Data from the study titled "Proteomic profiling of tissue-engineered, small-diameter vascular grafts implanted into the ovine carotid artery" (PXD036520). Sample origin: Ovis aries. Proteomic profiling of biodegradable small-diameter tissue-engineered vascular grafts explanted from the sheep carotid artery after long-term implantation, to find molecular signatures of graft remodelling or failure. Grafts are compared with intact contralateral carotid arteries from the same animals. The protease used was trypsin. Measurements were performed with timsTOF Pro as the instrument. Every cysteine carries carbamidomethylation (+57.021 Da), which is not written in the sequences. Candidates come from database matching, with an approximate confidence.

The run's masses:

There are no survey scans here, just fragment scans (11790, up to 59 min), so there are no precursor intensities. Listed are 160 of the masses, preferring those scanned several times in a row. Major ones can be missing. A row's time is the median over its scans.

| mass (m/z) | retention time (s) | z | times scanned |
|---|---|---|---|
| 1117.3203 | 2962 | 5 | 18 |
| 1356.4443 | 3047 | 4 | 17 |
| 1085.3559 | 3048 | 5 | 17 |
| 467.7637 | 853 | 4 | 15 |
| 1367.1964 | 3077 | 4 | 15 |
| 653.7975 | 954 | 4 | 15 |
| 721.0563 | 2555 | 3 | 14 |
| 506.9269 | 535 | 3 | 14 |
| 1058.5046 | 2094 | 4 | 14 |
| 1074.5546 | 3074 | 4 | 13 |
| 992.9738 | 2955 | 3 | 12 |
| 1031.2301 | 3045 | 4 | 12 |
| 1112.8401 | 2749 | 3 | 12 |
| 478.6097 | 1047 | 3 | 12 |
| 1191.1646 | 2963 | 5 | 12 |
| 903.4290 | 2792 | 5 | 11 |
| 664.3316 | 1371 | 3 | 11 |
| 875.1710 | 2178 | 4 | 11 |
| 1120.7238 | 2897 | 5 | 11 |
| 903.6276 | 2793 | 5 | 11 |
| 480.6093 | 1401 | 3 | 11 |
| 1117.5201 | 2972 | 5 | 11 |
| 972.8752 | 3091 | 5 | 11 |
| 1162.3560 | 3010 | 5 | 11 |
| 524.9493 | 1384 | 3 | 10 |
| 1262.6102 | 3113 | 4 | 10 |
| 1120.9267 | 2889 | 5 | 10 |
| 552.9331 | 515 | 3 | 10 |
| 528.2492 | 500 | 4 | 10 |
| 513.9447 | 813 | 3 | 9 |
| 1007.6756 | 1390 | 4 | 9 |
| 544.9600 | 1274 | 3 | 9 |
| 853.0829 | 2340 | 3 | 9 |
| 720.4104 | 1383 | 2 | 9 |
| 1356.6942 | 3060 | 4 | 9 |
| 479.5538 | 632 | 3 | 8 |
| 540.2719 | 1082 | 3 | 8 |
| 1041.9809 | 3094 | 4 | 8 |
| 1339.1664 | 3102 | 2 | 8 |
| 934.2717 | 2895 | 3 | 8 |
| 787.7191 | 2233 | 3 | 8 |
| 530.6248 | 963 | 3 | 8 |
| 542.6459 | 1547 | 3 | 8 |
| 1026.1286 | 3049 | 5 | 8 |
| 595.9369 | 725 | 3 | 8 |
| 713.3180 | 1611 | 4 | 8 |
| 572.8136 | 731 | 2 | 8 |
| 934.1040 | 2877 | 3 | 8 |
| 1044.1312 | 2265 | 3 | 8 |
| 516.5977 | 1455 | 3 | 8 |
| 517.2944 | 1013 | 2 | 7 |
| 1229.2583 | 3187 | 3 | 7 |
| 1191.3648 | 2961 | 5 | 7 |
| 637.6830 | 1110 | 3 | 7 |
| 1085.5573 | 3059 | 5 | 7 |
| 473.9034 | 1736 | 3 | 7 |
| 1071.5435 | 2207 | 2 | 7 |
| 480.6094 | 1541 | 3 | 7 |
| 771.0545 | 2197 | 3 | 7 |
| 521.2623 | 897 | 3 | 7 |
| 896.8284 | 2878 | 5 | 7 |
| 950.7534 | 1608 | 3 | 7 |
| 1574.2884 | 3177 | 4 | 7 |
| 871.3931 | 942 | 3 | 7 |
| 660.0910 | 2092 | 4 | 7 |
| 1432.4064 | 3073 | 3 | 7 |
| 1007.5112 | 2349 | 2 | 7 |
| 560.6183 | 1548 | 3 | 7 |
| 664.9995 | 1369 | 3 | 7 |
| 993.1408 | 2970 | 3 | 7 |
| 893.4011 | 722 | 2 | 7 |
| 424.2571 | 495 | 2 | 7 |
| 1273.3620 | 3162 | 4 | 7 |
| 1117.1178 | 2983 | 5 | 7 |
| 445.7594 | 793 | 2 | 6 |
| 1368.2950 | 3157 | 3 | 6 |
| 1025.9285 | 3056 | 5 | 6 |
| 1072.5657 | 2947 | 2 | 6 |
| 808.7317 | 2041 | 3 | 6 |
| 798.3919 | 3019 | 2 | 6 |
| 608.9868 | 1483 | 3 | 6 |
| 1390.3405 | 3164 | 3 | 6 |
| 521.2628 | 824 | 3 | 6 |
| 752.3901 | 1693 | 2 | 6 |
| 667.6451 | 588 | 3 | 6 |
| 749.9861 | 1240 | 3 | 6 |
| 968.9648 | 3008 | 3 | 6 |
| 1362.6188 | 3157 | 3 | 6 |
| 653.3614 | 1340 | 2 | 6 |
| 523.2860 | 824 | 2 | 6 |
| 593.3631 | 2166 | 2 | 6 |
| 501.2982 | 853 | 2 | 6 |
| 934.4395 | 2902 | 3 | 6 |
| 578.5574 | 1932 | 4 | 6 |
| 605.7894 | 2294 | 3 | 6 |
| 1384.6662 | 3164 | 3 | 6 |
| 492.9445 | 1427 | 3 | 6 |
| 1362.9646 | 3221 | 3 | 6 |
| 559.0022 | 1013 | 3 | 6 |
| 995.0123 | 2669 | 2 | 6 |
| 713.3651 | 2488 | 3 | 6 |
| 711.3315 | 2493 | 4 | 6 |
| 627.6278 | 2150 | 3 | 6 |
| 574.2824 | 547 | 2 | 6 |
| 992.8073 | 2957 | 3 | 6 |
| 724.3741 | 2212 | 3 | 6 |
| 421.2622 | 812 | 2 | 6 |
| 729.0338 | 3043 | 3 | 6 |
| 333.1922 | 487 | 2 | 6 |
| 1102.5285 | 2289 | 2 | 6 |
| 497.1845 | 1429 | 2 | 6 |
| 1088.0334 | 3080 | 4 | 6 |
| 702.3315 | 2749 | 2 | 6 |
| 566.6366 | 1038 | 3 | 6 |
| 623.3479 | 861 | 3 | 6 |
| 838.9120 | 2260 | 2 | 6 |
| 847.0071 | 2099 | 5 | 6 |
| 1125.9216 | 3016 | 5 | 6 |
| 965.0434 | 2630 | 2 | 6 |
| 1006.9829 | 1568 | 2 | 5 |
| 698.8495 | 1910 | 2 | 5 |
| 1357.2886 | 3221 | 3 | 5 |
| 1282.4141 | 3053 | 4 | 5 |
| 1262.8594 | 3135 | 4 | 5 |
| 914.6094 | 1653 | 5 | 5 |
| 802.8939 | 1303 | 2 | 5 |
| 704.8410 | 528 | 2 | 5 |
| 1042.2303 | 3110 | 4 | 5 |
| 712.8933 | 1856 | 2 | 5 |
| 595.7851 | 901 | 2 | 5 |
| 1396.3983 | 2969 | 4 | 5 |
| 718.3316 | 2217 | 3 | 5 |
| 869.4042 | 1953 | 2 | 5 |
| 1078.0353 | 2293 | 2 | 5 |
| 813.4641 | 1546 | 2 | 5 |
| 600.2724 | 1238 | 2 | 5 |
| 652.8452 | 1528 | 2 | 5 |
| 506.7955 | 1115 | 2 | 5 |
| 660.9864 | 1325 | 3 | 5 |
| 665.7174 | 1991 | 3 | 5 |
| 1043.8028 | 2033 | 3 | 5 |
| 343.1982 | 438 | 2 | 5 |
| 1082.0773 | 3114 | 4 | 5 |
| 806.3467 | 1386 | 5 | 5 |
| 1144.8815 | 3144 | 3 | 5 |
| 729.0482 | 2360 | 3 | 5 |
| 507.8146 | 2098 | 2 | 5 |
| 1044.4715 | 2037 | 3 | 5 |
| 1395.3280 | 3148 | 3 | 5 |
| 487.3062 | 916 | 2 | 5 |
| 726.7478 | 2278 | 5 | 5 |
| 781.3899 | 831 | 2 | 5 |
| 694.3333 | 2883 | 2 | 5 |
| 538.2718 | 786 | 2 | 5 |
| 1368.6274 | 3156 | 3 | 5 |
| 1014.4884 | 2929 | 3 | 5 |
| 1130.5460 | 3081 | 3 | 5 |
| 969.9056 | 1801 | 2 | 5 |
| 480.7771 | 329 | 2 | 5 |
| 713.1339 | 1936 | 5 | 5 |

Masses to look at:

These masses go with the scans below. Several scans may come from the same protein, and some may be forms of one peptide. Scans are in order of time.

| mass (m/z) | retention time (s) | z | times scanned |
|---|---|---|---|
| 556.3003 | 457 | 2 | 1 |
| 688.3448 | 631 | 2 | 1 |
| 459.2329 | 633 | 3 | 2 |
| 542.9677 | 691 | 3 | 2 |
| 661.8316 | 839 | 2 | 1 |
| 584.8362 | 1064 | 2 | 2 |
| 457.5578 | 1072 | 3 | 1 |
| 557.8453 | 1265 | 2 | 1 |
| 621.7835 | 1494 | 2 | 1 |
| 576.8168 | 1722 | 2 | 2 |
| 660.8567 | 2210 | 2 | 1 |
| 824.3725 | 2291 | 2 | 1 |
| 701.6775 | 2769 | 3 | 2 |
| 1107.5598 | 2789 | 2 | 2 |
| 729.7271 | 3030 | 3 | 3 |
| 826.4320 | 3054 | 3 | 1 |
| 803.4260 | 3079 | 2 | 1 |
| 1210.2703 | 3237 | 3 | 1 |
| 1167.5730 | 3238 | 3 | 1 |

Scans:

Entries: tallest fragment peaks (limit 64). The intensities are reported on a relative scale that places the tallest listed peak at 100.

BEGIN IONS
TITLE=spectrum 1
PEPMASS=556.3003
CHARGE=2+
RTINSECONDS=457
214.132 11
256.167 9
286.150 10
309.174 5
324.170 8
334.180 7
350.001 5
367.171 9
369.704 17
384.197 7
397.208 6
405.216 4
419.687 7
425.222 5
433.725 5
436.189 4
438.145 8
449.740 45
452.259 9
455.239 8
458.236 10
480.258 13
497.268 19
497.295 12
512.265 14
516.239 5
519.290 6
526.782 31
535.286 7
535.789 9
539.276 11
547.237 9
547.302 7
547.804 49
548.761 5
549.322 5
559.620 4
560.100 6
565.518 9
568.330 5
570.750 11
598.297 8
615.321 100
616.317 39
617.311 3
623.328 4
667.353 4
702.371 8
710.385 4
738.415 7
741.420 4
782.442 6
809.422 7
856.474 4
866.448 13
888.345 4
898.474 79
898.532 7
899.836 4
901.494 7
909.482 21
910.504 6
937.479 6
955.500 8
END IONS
Labelled peaks: no ion series assigned
Plausible peptides: unidentified

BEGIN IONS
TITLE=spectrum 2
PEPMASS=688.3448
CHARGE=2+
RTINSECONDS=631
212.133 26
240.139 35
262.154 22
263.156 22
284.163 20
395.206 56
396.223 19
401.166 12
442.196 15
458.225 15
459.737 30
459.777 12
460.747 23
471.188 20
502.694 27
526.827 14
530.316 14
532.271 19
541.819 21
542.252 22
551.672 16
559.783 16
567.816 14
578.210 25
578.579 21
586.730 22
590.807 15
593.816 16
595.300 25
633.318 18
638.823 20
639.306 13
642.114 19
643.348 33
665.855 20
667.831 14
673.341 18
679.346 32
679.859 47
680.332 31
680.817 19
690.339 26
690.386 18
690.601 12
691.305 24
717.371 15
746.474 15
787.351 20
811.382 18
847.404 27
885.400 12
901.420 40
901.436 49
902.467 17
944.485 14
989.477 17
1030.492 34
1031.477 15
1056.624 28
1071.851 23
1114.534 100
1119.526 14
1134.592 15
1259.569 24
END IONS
Labelled peaks:
mz,ion
262.154,y2+
459.737,y7++
559.783,y9++
595.300,y10++
638.823,y11++
458.225,b5+
1114.534,b10+
643.348,y5-NH3+
901.436,y7-NH3+
1030.492,y8-NH3+
1259.569,y11-NH3+
240.139,b3-H2O+
811.382,b8-H2O+
679.346,prec-H2O++
401.166,internal AAEE
Plausible peptides:
#1 VSAAEEELRESR 0.90
Protein: a variant or close relative of Ribosome binding protein 1 (RRBP1, A0AC11DIX6)

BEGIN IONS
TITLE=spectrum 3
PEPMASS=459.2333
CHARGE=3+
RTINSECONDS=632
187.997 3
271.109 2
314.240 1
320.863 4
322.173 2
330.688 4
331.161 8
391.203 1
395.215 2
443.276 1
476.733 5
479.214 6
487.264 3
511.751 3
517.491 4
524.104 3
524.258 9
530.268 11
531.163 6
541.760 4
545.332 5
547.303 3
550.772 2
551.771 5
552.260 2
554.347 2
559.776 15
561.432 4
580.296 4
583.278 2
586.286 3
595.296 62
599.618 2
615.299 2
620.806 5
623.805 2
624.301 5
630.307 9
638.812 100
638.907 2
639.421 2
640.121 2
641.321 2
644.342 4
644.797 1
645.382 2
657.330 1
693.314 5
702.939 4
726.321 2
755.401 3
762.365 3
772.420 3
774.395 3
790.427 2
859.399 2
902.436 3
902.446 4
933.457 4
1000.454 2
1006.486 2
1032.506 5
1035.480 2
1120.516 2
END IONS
The same neutral mass as scan 2, in a different charge state and at about the same time. Recurring here: scan 2's y9++, y10++ and y11++.
Labelled peaks:
mz,ion
395.215,y6++
524.258,y8++
559.776,y9++
595.296,y10++
638.812,y11++
530.268,y4-NH3+
550.772,y9-H2O++
586.286,y10-H2O++
Plausible peptides:
#1 VSAAEEELRESR 0.99
Protein: a variant or close relative of Ribosome binding protein 1 (RRBP1, A0AC11DIX6)

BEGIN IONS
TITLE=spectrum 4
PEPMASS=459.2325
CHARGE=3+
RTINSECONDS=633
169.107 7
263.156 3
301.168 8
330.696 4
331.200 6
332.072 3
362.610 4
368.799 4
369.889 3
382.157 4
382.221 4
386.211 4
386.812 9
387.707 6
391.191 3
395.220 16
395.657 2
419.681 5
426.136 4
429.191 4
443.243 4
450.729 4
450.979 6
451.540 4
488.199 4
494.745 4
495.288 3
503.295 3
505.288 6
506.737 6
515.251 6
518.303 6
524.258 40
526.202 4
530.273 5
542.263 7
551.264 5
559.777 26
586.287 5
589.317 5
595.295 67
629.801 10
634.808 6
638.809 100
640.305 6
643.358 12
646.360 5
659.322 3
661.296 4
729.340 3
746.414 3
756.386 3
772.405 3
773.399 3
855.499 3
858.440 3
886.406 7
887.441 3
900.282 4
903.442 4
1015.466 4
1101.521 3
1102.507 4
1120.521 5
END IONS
Same neutral mass as scan 2, in a different charge state and at about the same time. Recurring here: scan 2's y9++, y10++ and y11++.
Labelled peaks:
mz,ion
391.191,y3+
330.696,y5++
395.220,y6++
524.258,y8++
559.777,y9++
595.295,y10++
638.809,y11++
530.273,y4-NH3+
643.358,y5-NH3+
772.405,y6-NH3+
386.211,y6-H2O++
450.729,y7-H2O++
515.251,y8-H2O++
1101.521,y9-NH3+
551.264,y9-NH3++
586.287,y10-H2O++
629.801,y11-H2O++
Plausible peptides:
#1 VSAAEEELRESR 0.99
Protein: a variant or close relative of Ribosome binding protein 1 (RRBP1, A0AC11DIX6)

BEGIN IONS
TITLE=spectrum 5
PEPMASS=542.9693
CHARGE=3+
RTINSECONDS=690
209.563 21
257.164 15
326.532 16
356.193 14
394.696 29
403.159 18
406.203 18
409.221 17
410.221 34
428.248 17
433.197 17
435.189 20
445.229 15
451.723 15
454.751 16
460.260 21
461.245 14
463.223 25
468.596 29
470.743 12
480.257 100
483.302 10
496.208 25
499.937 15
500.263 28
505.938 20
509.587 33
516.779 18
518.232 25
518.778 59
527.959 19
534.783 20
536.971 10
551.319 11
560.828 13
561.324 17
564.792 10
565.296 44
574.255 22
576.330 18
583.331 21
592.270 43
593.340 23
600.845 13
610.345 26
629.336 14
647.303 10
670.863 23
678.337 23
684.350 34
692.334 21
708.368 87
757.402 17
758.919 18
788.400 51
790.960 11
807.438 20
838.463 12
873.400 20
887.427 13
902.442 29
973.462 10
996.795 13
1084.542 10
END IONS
Labelled peaks: no ion series assigned
Plausible peptides: no reliable match

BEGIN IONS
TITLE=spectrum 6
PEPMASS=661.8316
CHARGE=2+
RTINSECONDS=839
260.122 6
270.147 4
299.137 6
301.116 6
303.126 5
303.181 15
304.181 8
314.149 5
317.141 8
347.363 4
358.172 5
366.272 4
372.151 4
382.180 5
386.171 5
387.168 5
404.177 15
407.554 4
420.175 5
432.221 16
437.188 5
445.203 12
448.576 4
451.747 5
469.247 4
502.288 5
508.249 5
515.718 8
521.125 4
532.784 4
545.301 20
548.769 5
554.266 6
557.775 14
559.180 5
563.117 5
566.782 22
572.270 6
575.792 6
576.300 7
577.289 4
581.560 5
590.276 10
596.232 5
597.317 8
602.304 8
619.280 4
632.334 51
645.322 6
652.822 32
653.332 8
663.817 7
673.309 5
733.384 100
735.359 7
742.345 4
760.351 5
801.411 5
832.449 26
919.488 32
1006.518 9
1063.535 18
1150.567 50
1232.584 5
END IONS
Labelled peaks:
mz,ion
303.181,y3+
432.221,y4+
545.301,y5+
632.334,y6+
733.384,y7+
832.449,y8+
919.488,y9+
1006.518,y10+
1063.535,y11+
1150.567,y12+
575.792,y12++
260.122,b3+
317.141,b4+
404.177,b5+
590.276,b7+
566.782,y12-H2O++
602.304,y13-H2O++
299.137,b4-H2O+
386.171,b5-H2O+
572.270,b7-H2O+
673.309,b8-H2O+
760.351,b9-H2O+
652.822,prec-H2O++
Plausible peptides:
#1 TASGSSVTSLEGAR 0.99
Protein: N-myc downstream-regulated gene 1 protein (JEQ12_019199, A0A836A0Z7)

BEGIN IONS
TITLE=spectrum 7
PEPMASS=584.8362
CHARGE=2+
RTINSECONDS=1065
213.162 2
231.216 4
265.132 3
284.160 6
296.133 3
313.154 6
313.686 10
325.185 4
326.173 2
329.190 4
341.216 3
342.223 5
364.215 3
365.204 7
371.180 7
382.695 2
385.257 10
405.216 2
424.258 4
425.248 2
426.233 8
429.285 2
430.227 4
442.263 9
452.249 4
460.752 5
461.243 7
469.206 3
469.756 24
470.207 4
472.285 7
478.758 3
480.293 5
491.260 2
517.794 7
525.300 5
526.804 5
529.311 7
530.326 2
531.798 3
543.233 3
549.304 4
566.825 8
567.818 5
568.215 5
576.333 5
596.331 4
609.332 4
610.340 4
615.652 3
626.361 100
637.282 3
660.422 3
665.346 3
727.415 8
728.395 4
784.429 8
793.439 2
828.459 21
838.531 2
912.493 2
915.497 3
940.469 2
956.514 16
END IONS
Labelled peaks:
mz,ion
385.257,y3+
472.285,y4+
529.311,y5+
626.361,y6+
313.686,y6++
727.415,y7+
364.215,y7++
828.459,y8+
956.514,y9+
478.758,y9++
213.162,b2+
341.216,b3+
442.263,b4+
784.429,b8+
609.332,y6-NH3+
469.756,y9-H2O++
424.258,b4-H2O+
525.300,b5-H2O+
576.333,prec-NH3++
452.249,internal PGSPI
Plausible peptides:
#1 VLQTTPGSPIR 0.99
Protein: Ig mu chain C region (JEQ12_008126, A0A835ZX73)

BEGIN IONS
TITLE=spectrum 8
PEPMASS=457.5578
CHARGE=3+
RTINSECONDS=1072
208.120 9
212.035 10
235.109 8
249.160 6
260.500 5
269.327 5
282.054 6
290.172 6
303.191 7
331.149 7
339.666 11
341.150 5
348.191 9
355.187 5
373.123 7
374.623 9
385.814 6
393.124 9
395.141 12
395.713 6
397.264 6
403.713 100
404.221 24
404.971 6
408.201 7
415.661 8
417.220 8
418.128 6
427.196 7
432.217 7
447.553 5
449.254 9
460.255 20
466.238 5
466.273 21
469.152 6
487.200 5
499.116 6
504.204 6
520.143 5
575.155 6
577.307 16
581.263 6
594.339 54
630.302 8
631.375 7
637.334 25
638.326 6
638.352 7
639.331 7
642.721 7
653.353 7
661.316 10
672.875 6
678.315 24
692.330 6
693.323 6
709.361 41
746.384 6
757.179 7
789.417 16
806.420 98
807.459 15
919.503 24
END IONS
Labelled peaks:
mz,ion
594.339,y4+
709.361,y5+
355.187,y5++
806.420,y6+
403.713,y6++
919.503,y7+
460.255,y7++
577.307,y9++
449.254,y3-NH3+
235.109,internal SF
341.150,internal PDQ
348.191,internal SFL
395.141,internal CSF
Plausible peptides:
#1 GCSFLPDQYRK 0.99
Protein: Prosaposin (JEQ12_012959, A0A835ZK16)

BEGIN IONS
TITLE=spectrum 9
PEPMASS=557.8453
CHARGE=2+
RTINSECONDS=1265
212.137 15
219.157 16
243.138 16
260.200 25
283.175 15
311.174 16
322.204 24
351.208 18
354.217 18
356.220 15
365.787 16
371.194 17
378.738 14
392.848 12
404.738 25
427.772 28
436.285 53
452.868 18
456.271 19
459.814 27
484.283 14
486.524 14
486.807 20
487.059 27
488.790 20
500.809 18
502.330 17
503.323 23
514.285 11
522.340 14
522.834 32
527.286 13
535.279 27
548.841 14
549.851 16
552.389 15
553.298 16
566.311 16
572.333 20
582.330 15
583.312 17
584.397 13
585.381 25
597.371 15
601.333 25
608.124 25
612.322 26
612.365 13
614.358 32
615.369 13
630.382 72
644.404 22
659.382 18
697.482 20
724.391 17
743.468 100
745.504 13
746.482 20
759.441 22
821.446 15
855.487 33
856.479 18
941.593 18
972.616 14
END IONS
Labelled peaks:
mz,ion
260.200,y2+
502.330,y4+
630.382,y5+
743.468,y6+
436.285,y7++
972.616,y8+
486.807,y8++
855.487,b8+
612.365,y5-H2O+
427.772,y7-NH3++
354.217,b4-H2O+
724.391,b7-H2O+
548.841,prec-H2O++
356.220,internal ELL
371.194,internal LQE
Plausible peptides:
#1 AATKLQELLK 0.99
Protein: Ribosome binding protein 1 (RRBP1, A0AC11DIX6)

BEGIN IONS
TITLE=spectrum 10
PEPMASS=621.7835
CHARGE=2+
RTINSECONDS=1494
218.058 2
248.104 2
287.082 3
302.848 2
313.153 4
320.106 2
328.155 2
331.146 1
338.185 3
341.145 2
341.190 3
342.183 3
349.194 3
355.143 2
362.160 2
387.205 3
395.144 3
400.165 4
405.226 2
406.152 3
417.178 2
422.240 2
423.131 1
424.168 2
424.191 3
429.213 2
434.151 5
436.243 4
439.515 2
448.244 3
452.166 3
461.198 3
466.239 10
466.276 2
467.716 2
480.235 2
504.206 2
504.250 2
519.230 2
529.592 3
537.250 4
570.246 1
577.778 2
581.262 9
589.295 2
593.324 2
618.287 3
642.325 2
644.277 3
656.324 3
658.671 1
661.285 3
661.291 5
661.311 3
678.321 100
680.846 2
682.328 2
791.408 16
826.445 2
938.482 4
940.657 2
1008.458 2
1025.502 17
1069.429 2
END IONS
Against scan 8, the neutral mass is about 128.10 Da lighter. Shifted by that mass: scan 8's y4+ to 466.239 (y3+ here), y5+ to 581.262 (y4+ here), y6+ to 678.321 (y5+ here), y7+ to 791.408 (y6+ here).
Labelled peaks:
mz,ion
338.185,y2+
466.239,y3+
581.262,y4+
678.321,y5+
791.408,y6+
938.482,y7+
1025.502,y8+
218.058,b2+
452.166,b4+
661.291,y5-NH3+
331.146,y5-NH3++
387.205,y6-H2O++
504.250,y8-H2O++
287.082,b3-H2O+
434.151,b4-H2O+
644.277,b6-H2O+
424.168,a4+
341.145,internal PDQ
504.206,internal PDQY
Plausible peptides:
#1 GCSFLPDQYR 0.99
Protein: Prosaposin (JEQ12_012959, A0A835ZK16)

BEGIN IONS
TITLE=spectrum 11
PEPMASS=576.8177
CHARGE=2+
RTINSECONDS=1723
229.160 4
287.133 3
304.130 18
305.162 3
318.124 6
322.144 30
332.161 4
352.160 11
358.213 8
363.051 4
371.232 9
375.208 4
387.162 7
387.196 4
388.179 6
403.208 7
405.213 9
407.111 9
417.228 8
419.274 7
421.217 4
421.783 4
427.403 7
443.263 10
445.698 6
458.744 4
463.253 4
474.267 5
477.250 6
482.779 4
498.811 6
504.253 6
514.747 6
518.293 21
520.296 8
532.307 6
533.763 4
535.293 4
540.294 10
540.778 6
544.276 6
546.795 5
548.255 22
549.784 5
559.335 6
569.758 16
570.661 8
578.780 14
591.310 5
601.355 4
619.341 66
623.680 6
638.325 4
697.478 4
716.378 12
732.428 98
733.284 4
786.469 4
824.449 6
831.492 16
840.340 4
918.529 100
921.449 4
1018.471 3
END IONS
Labelled peaks:
mz,ion
405.213,y3+
518.293,y4+
619.341,y5+
732.428,y6+
831.492,y7+
918.529,y8+
322.144,b3+
287.133,y2-NH3+
387.196,y3-H2O+
388.179,y3-NH3+
304.130,b3-H2O+
Plausible peptides:
#1 AYSVLTITER 0.99
Protein: Ig mu chain C region (JEQ12_008126, A0A835ZX73)

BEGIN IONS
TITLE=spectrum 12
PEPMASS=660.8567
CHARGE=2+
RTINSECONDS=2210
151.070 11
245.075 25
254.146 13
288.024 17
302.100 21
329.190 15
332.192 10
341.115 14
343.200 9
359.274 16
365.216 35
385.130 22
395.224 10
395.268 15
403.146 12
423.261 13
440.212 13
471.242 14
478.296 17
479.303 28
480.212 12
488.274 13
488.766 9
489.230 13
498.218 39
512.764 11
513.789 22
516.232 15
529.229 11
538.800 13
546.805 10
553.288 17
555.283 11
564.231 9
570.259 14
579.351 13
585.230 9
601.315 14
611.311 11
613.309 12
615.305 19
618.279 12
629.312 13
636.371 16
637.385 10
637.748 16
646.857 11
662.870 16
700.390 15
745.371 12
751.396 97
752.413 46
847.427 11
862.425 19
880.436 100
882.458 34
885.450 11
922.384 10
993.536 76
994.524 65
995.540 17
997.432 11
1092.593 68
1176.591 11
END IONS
Labelled peaks:
mz,ion
365.216,y3+
478.296,y4+
579.351,y5+
636.371,y6+
751.396,y7+
880.436,y8+
993.536,y9+
1092.593,y10+
546.805,y10++
862.425,y8-H2O+
423.261,b4-H2O+
302.100,internal EDG
343.200,internal GTIA
403.146,internal EDGT
Plausible peptides:
#1 EVVLEDGTIAFK 0.99
Protein: Platelet glycoprotein 4 (JEQ12_015433, A0A836A9Z5)

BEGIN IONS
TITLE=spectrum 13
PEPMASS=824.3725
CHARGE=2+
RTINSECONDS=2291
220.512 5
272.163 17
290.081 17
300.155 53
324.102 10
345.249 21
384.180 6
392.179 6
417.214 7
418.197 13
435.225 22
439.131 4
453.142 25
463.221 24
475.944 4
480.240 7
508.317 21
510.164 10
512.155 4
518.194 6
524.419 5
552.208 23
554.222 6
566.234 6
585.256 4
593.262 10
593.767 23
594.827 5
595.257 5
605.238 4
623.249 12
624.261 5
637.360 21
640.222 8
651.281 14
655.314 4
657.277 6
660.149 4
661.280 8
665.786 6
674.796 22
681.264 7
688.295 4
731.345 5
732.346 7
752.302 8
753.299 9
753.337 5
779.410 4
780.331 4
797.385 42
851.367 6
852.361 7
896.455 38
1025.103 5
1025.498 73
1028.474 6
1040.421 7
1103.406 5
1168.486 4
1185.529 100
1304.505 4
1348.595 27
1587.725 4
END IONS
Labelled peaks:
mz,ion
345.249,y3+
508.317,y4+
637.360,y5+
797.385,y6+
896.455,y7+
1025.498,y8+
1185.529,y9+
593.262,y9++
1348.595,y10+
674.796,y10++
731.345,y11++
300.155,b3+
463.221,b4+
623.249,b5+
752.302,b6+
851.367,b7+
1168.486,y9-NH3+
665.786,y10-H2O++
780.331,y12-NH3++
605.238,b5-H2O+
272.163,a3+
435.225,a4+
595.257,a5+
290.081,internal CE
324.102,internal YC
392.179,internal DIY
453.142,internal YCE
518.194,internal EVCE
552.208,internal DIYC
Plausible peptides:
#1 ADIYCEVCEYVVK 0.99
Protein: Prosaposin (JEQ12_012959, A0A835ZK16)

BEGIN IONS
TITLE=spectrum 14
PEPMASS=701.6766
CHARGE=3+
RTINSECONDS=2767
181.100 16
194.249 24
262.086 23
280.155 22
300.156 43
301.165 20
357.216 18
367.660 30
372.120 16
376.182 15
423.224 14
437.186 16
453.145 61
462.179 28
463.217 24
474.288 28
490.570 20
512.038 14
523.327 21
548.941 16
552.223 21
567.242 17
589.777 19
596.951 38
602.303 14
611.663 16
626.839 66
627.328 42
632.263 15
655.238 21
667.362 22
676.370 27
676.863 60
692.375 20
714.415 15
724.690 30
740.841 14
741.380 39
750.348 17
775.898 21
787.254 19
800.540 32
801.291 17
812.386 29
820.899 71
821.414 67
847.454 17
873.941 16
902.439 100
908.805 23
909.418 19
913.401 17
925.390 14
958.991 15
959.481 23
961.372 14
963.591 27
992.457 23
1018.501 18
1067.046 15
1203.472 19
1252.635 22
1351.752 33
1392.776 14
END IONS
Relative to scan 13, the neutral mass is about 455.28 Da heavier. Recurring here: scan 13's b3+ and b4+. Shifted by that mass, divided by the ion's charge: that scan's y4+ to 963.591 (y8+ here), y7+ to 1351.752 (y11+ here), y9++ to 820.899 (y13++ here), y10++ to 902.439 (y14++ here), y11++ to 958.991 (y15++ here).
Labelled peaks:
mz,ion
474.288,y4+
963.591,y8+
626.839,y10++
1351.752,y11+
676.370,y11++
820.899,y13++
902.439,y14++
958.991,y15++
300.156,b3+
463.217,b4+
667.362,y11-H2O++
812.386,y13-NH3++
357.216,internal VKE
437.186,internal IYC
453.145,internal YCE
Plausible peptides:
#1 ADIYCEVCEYVVKEVVK 0.90
Protein: Prosaposin (JEQ12_012959, A0A835ZK16)

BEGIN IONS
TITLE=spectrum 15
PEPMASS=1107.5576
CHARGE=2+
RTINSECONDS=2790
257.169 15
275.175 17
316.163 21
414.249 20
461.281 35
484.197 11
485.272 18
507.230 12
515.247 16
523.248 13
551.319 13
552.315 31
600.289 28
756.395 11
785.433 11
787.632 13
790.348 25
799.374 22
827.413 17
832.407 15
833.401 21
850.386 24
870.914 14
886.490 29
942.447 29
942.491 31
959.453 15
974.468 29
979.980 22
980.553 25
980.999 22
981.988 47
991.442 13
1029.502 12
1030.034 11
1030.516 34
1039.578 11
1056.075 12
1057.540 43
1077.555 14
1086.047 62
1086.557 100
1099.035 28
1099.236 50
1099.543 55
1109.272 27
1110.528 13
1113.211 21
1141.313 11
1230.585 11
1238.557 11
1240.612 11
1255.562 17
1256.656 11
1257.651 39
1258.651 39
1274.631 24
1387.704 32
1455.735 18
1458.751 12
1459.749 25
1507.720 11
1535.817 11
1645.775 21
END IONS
Labelled peaks: no ion series assigned
Plausible peptides: no reliable match

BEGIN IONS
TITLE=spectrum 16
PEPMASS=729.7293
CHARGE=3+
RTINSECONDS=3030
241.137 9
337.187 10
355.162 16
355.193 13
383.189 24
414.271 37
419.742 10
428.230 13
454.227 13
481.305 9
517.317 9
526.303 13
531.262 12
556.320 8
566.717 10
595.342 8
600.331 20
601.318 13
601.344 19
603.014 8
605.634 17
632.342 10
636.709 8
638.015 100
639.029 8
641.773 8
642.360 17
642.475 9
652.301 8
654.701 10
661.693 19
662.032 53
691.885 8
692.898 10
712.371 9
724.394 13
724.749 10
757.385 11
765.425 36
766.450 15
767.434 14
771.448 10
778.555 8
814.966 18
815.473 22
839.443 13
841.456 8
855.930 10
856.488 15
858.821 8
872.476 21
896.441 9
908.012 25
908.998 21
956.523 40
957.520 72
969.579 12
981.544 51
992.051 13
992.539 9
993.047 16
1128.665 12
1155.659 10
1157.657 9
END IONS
Labelled peaks:
mz,ion
414.271,y4+
600.331,y6+
856.488,y8+
969.579,y9+
1155.659,y10+
642.360,y11++
691.885,y12++
765.425,y13++
814.966,y14++
872.476,y15++
956.523,y17++
638.015,y17+++
992.051,y18++
661.693,y18+++
419.742,y8-H2O++
355.162,internal APAD
428.230,internal QWL
815.473,y14++ 13C
Plausible peptides:
#1 GFAPADVFVQWLQKGEPVAK 0.99
Protein: Ig mu chain C region (JEQ12_008126, A0A835ZX73)

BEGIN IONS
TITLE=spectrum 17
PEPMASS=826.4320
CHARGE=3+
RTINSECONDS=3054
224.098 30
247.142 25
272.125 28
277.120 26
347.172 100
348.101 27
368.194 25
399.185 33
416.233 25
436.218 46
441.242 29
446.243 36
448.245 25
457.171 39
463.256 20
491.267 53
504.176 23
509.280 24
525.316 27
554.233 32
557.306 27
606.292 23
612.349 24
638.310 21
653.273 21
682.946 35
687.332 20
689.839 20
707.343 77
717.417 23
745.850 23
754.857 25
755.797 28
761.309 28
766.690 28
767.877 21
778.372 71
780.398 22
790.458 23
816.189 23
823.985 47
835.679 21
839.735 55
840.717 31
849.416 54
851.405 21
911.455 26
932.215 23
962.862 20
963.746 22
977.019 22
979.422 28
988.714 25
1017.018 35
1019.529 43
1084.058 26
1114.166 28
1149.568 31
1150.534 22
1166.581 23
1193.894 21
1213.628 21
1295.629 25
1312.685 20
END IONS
Labelled peaks:
mz,ion
491.267,y4+
606.292,y5+
707.343,y6+
778.372,y7+
849.416,y8+
1019.529,y10+
1166.581,y11+
1295.629,y12+
911.455,y18++
347.172,b3+
446.243,b4+
1149.568,y11-NH3+
Plausible peptides:
#1 AQFVPLPGSVSVEFAVAATDCIAK 0.90
Protein: Alpha-2-HS-glycoprotein (AHSG, P29701)

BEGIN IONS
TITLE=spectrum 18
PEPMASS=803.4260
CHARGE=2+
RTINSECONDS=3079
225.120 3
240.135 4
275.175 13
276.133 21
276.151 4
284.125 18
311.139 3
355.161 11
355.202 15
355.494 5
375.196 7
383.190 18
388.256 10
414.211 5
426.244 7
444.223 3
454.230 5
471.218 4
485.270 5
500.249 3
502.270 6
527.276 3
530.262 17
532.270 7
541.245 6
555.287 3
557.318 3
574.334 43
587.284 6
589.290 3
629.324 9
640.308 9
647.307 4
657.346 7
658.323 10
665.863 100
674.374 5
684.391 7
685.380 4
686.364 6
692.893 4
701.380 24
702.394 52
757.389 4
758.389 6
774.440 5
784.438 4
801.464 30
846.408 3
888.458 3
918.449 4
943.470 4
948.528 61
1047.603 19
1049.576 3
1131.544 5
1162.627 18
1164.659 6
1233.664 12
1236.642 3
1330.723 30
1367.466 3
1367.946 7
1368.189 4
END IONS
Compared with scan 16, the neutral mass is about 581.33 Da lighter. Shifted by that mass, divided by the ion's charge: that scan's y9+ to 388.256 (y3+ here), y10+ to 574.334 (y4+ here), y17++ to 665.863 (y11++ here), y18++ to 701.380 (y12++ here).
Labelled peaks:
mz,ion
275.175,y2+
388.256,y3+
574.334,y4+
702.394,y5+
801.464,y6+
948.528,y7+
1047.603,y8+
1162.627,y9+
1233.664,y10+
1330.723,y11+
665.863,y11++
701.380,y12++
276.133,b3+
444.223,b5+
658.323,b7+
557.318,y4-NH3+
685.380,y5-NH3+
784.438,y6-NH3+
657.346,y11-NH3++
541.245,b6-H2O+
640.308,b7-H2O+
240.135,internal APA
284.125,internal PAD
355.161,internal APAD
383.190,internal PADV
530.262,internal PADVF
Plausible peptides:
#1 GFAPADVFVQWLQK 0.99
Protein: Ig mu chain C region (JEQ12_008126, A0A835ZX73)

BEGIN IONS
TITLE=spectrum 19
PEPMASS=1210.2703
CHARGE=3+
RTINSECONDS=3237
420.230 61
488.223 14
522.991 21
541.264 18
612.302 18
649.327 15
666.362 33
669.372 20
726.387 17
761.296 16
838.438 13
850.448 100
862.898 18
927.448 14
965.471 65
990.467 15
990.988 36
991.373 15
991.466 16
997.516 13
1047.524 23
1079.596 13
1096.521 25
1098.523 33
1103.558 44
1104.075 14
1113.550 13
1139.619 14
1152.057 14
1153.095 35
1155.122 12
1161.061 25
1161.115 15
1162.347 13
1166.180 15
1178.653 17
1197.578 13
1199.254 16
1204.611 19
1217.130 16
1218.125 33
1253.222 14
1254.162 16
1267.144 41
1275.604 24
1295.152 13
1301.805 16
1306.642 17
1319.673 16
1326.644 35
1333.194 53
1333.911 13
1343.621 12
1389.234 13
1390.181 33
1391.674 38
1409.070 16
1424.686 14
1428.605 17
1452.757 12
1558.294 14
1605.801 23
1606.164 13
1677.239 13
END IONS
Labelled peaks:
mz,ion
420.230,y3+
666.362,y5+
850.448,y7+
965.471,y8+
1096.521,y9+
1428.605,b11+
990.467,b16++
1103.558,b18++
1153.095,b19++
1267.144,b21++
1390.181,b23++
649.327,y5-NH3+
1204.611,prec-NH3+++
Plausible peptides:
#1 KQCDQFVTEYEPVLIEILVEVMDPSFVCLK 0.90
Protein: Prosaposin (JEQ12_012959, A0A835ZK16)

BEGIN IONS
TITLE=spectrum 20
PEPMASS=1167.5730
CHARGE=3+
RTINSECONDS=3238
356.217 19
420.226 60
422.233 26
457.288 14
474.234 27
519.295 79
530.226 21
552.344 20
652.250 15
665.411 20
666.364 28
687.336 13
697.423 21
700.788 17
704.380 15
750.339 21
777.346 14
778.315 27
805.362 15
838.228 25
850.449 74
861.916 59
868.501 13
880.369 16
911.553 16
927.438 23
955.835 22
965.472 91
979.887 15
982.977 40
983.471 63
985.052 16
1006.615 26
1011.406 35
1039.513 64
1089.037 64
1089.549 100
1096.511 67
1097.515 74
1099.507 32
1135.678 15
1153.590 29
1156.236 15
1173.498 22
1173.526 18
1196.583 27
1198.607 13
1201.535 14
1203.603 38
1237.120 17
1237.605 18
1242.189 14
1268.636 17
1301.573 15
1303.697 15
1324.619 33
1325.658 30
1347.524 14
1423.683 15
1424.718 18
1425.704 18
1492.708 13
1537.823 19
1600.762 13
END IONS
Against scan 19, the neutral mass is about 128.09 Da lighter. Shared peaks include that scan's y3+, y5+, y7+, y8+ and y9+.
Labelled peaks:
mz,ion
420.226,y3+
519.295,y4+
666.364,y5+
850.449,y7+
965.472,y8+
1096.511,y9+
1324.619,y11+
1423.683,y12+
778.315,b6+
474.234,y8-H2O++
356.217,internal LIE
1097.515,y9+ 13C
Plausible peptides:
#1 QCDQFVTEYEPVLIEILVEVMDPSFVCLK 0.90
Protein: Prosaposin (JEQ12_012959, A0A835ZK16)

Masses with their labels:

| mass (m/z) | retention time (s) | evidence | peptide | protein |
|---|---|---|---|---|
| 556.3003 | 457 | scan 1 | unknown | - |
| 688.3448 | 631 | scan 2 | VSAAEEELRESR | a variant or close relative of RRBP1 |
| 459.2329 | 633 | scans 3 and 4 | VSAAEEELRESR | a variant or close relative of RRBP1 |
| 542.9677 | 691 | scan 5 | unknown | - |
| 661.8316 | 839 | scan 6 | TASGSSVTSLEGAR | N-myc downstream-regulated gene 1 protein (A0A836A0Z7) |
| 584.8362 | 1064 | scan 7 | VLQTTPGSPIR | Ig mu chain C region (A0A835ZX73) |
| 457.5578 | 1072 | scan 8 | GCSFLPDQYRK | Prosaposin (A0A835ZK16) |
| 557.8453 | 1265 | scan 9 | AATKLQELLK | RRBP1 |
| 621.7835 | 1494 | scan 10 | GCSFLPDQYR | Prosaposin (A0A835ZK16) |
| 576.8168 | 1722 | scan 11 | AYSVLTITER | Ig mu chain C region (A0A835ZX73) |
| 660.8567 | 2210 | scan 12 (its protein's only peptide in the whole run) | EVVLEDGTIAFK | Platelet glycoprotein 4 (A0A836A9Z5) (rests on one peptide) |
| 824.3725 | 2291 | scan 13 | ADIYCEVCEYVVK | Prosaposin (A0A835ZK16) |
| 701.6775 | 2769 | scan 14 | ADIYCEVCEYVVKEVVK | Prosaposin (A0A835ZK16) |
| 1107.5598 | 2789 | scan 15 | unknown | - |
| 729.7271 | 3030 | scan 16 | GFAPADVFVQWLQKGEPVAK | Ig mu chain C region (A0A835ZX73) |
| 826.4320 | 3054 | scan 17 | AQFVPLPGSVSVEFAVAATDCIAK | AHSG |
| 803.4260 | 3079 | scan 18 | GFAPADVFVQWLQK | Ig mu chain C region (A0A835ZX73) |
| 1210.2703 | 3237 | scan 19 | KQCDQFVTEYEPVLIEILVEVMDPSFVCLK | Prosaposin (A0A835ZK16) |
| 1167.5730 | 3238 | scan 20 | QCDQFVTEYEPVLIEILVEVMDPSFVCLK | Prosaposin (A0A835ZK16) |

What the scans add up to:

- Scans 2, 3, 4 and 9: 2 peptides of Ribosome binding protein 1 (RRBP1, A0AC11DIX6) or of its close relatives.
- Scans 7, 11, 16 and 18: 4 peptides of Ig mu chain C region (JEQ12_008126, A0A835ZX73). These scans cover residues 243-252, 419-438 and 1075-1085 of its 1396 residues.
- Scans 8, 10, 13, 14, 19 and 20: 6 peptides of Prosaposin (JEQ12_012959, A0A835ZK16). These scans cover residues 312-328 and 440-479 of its 525 residues.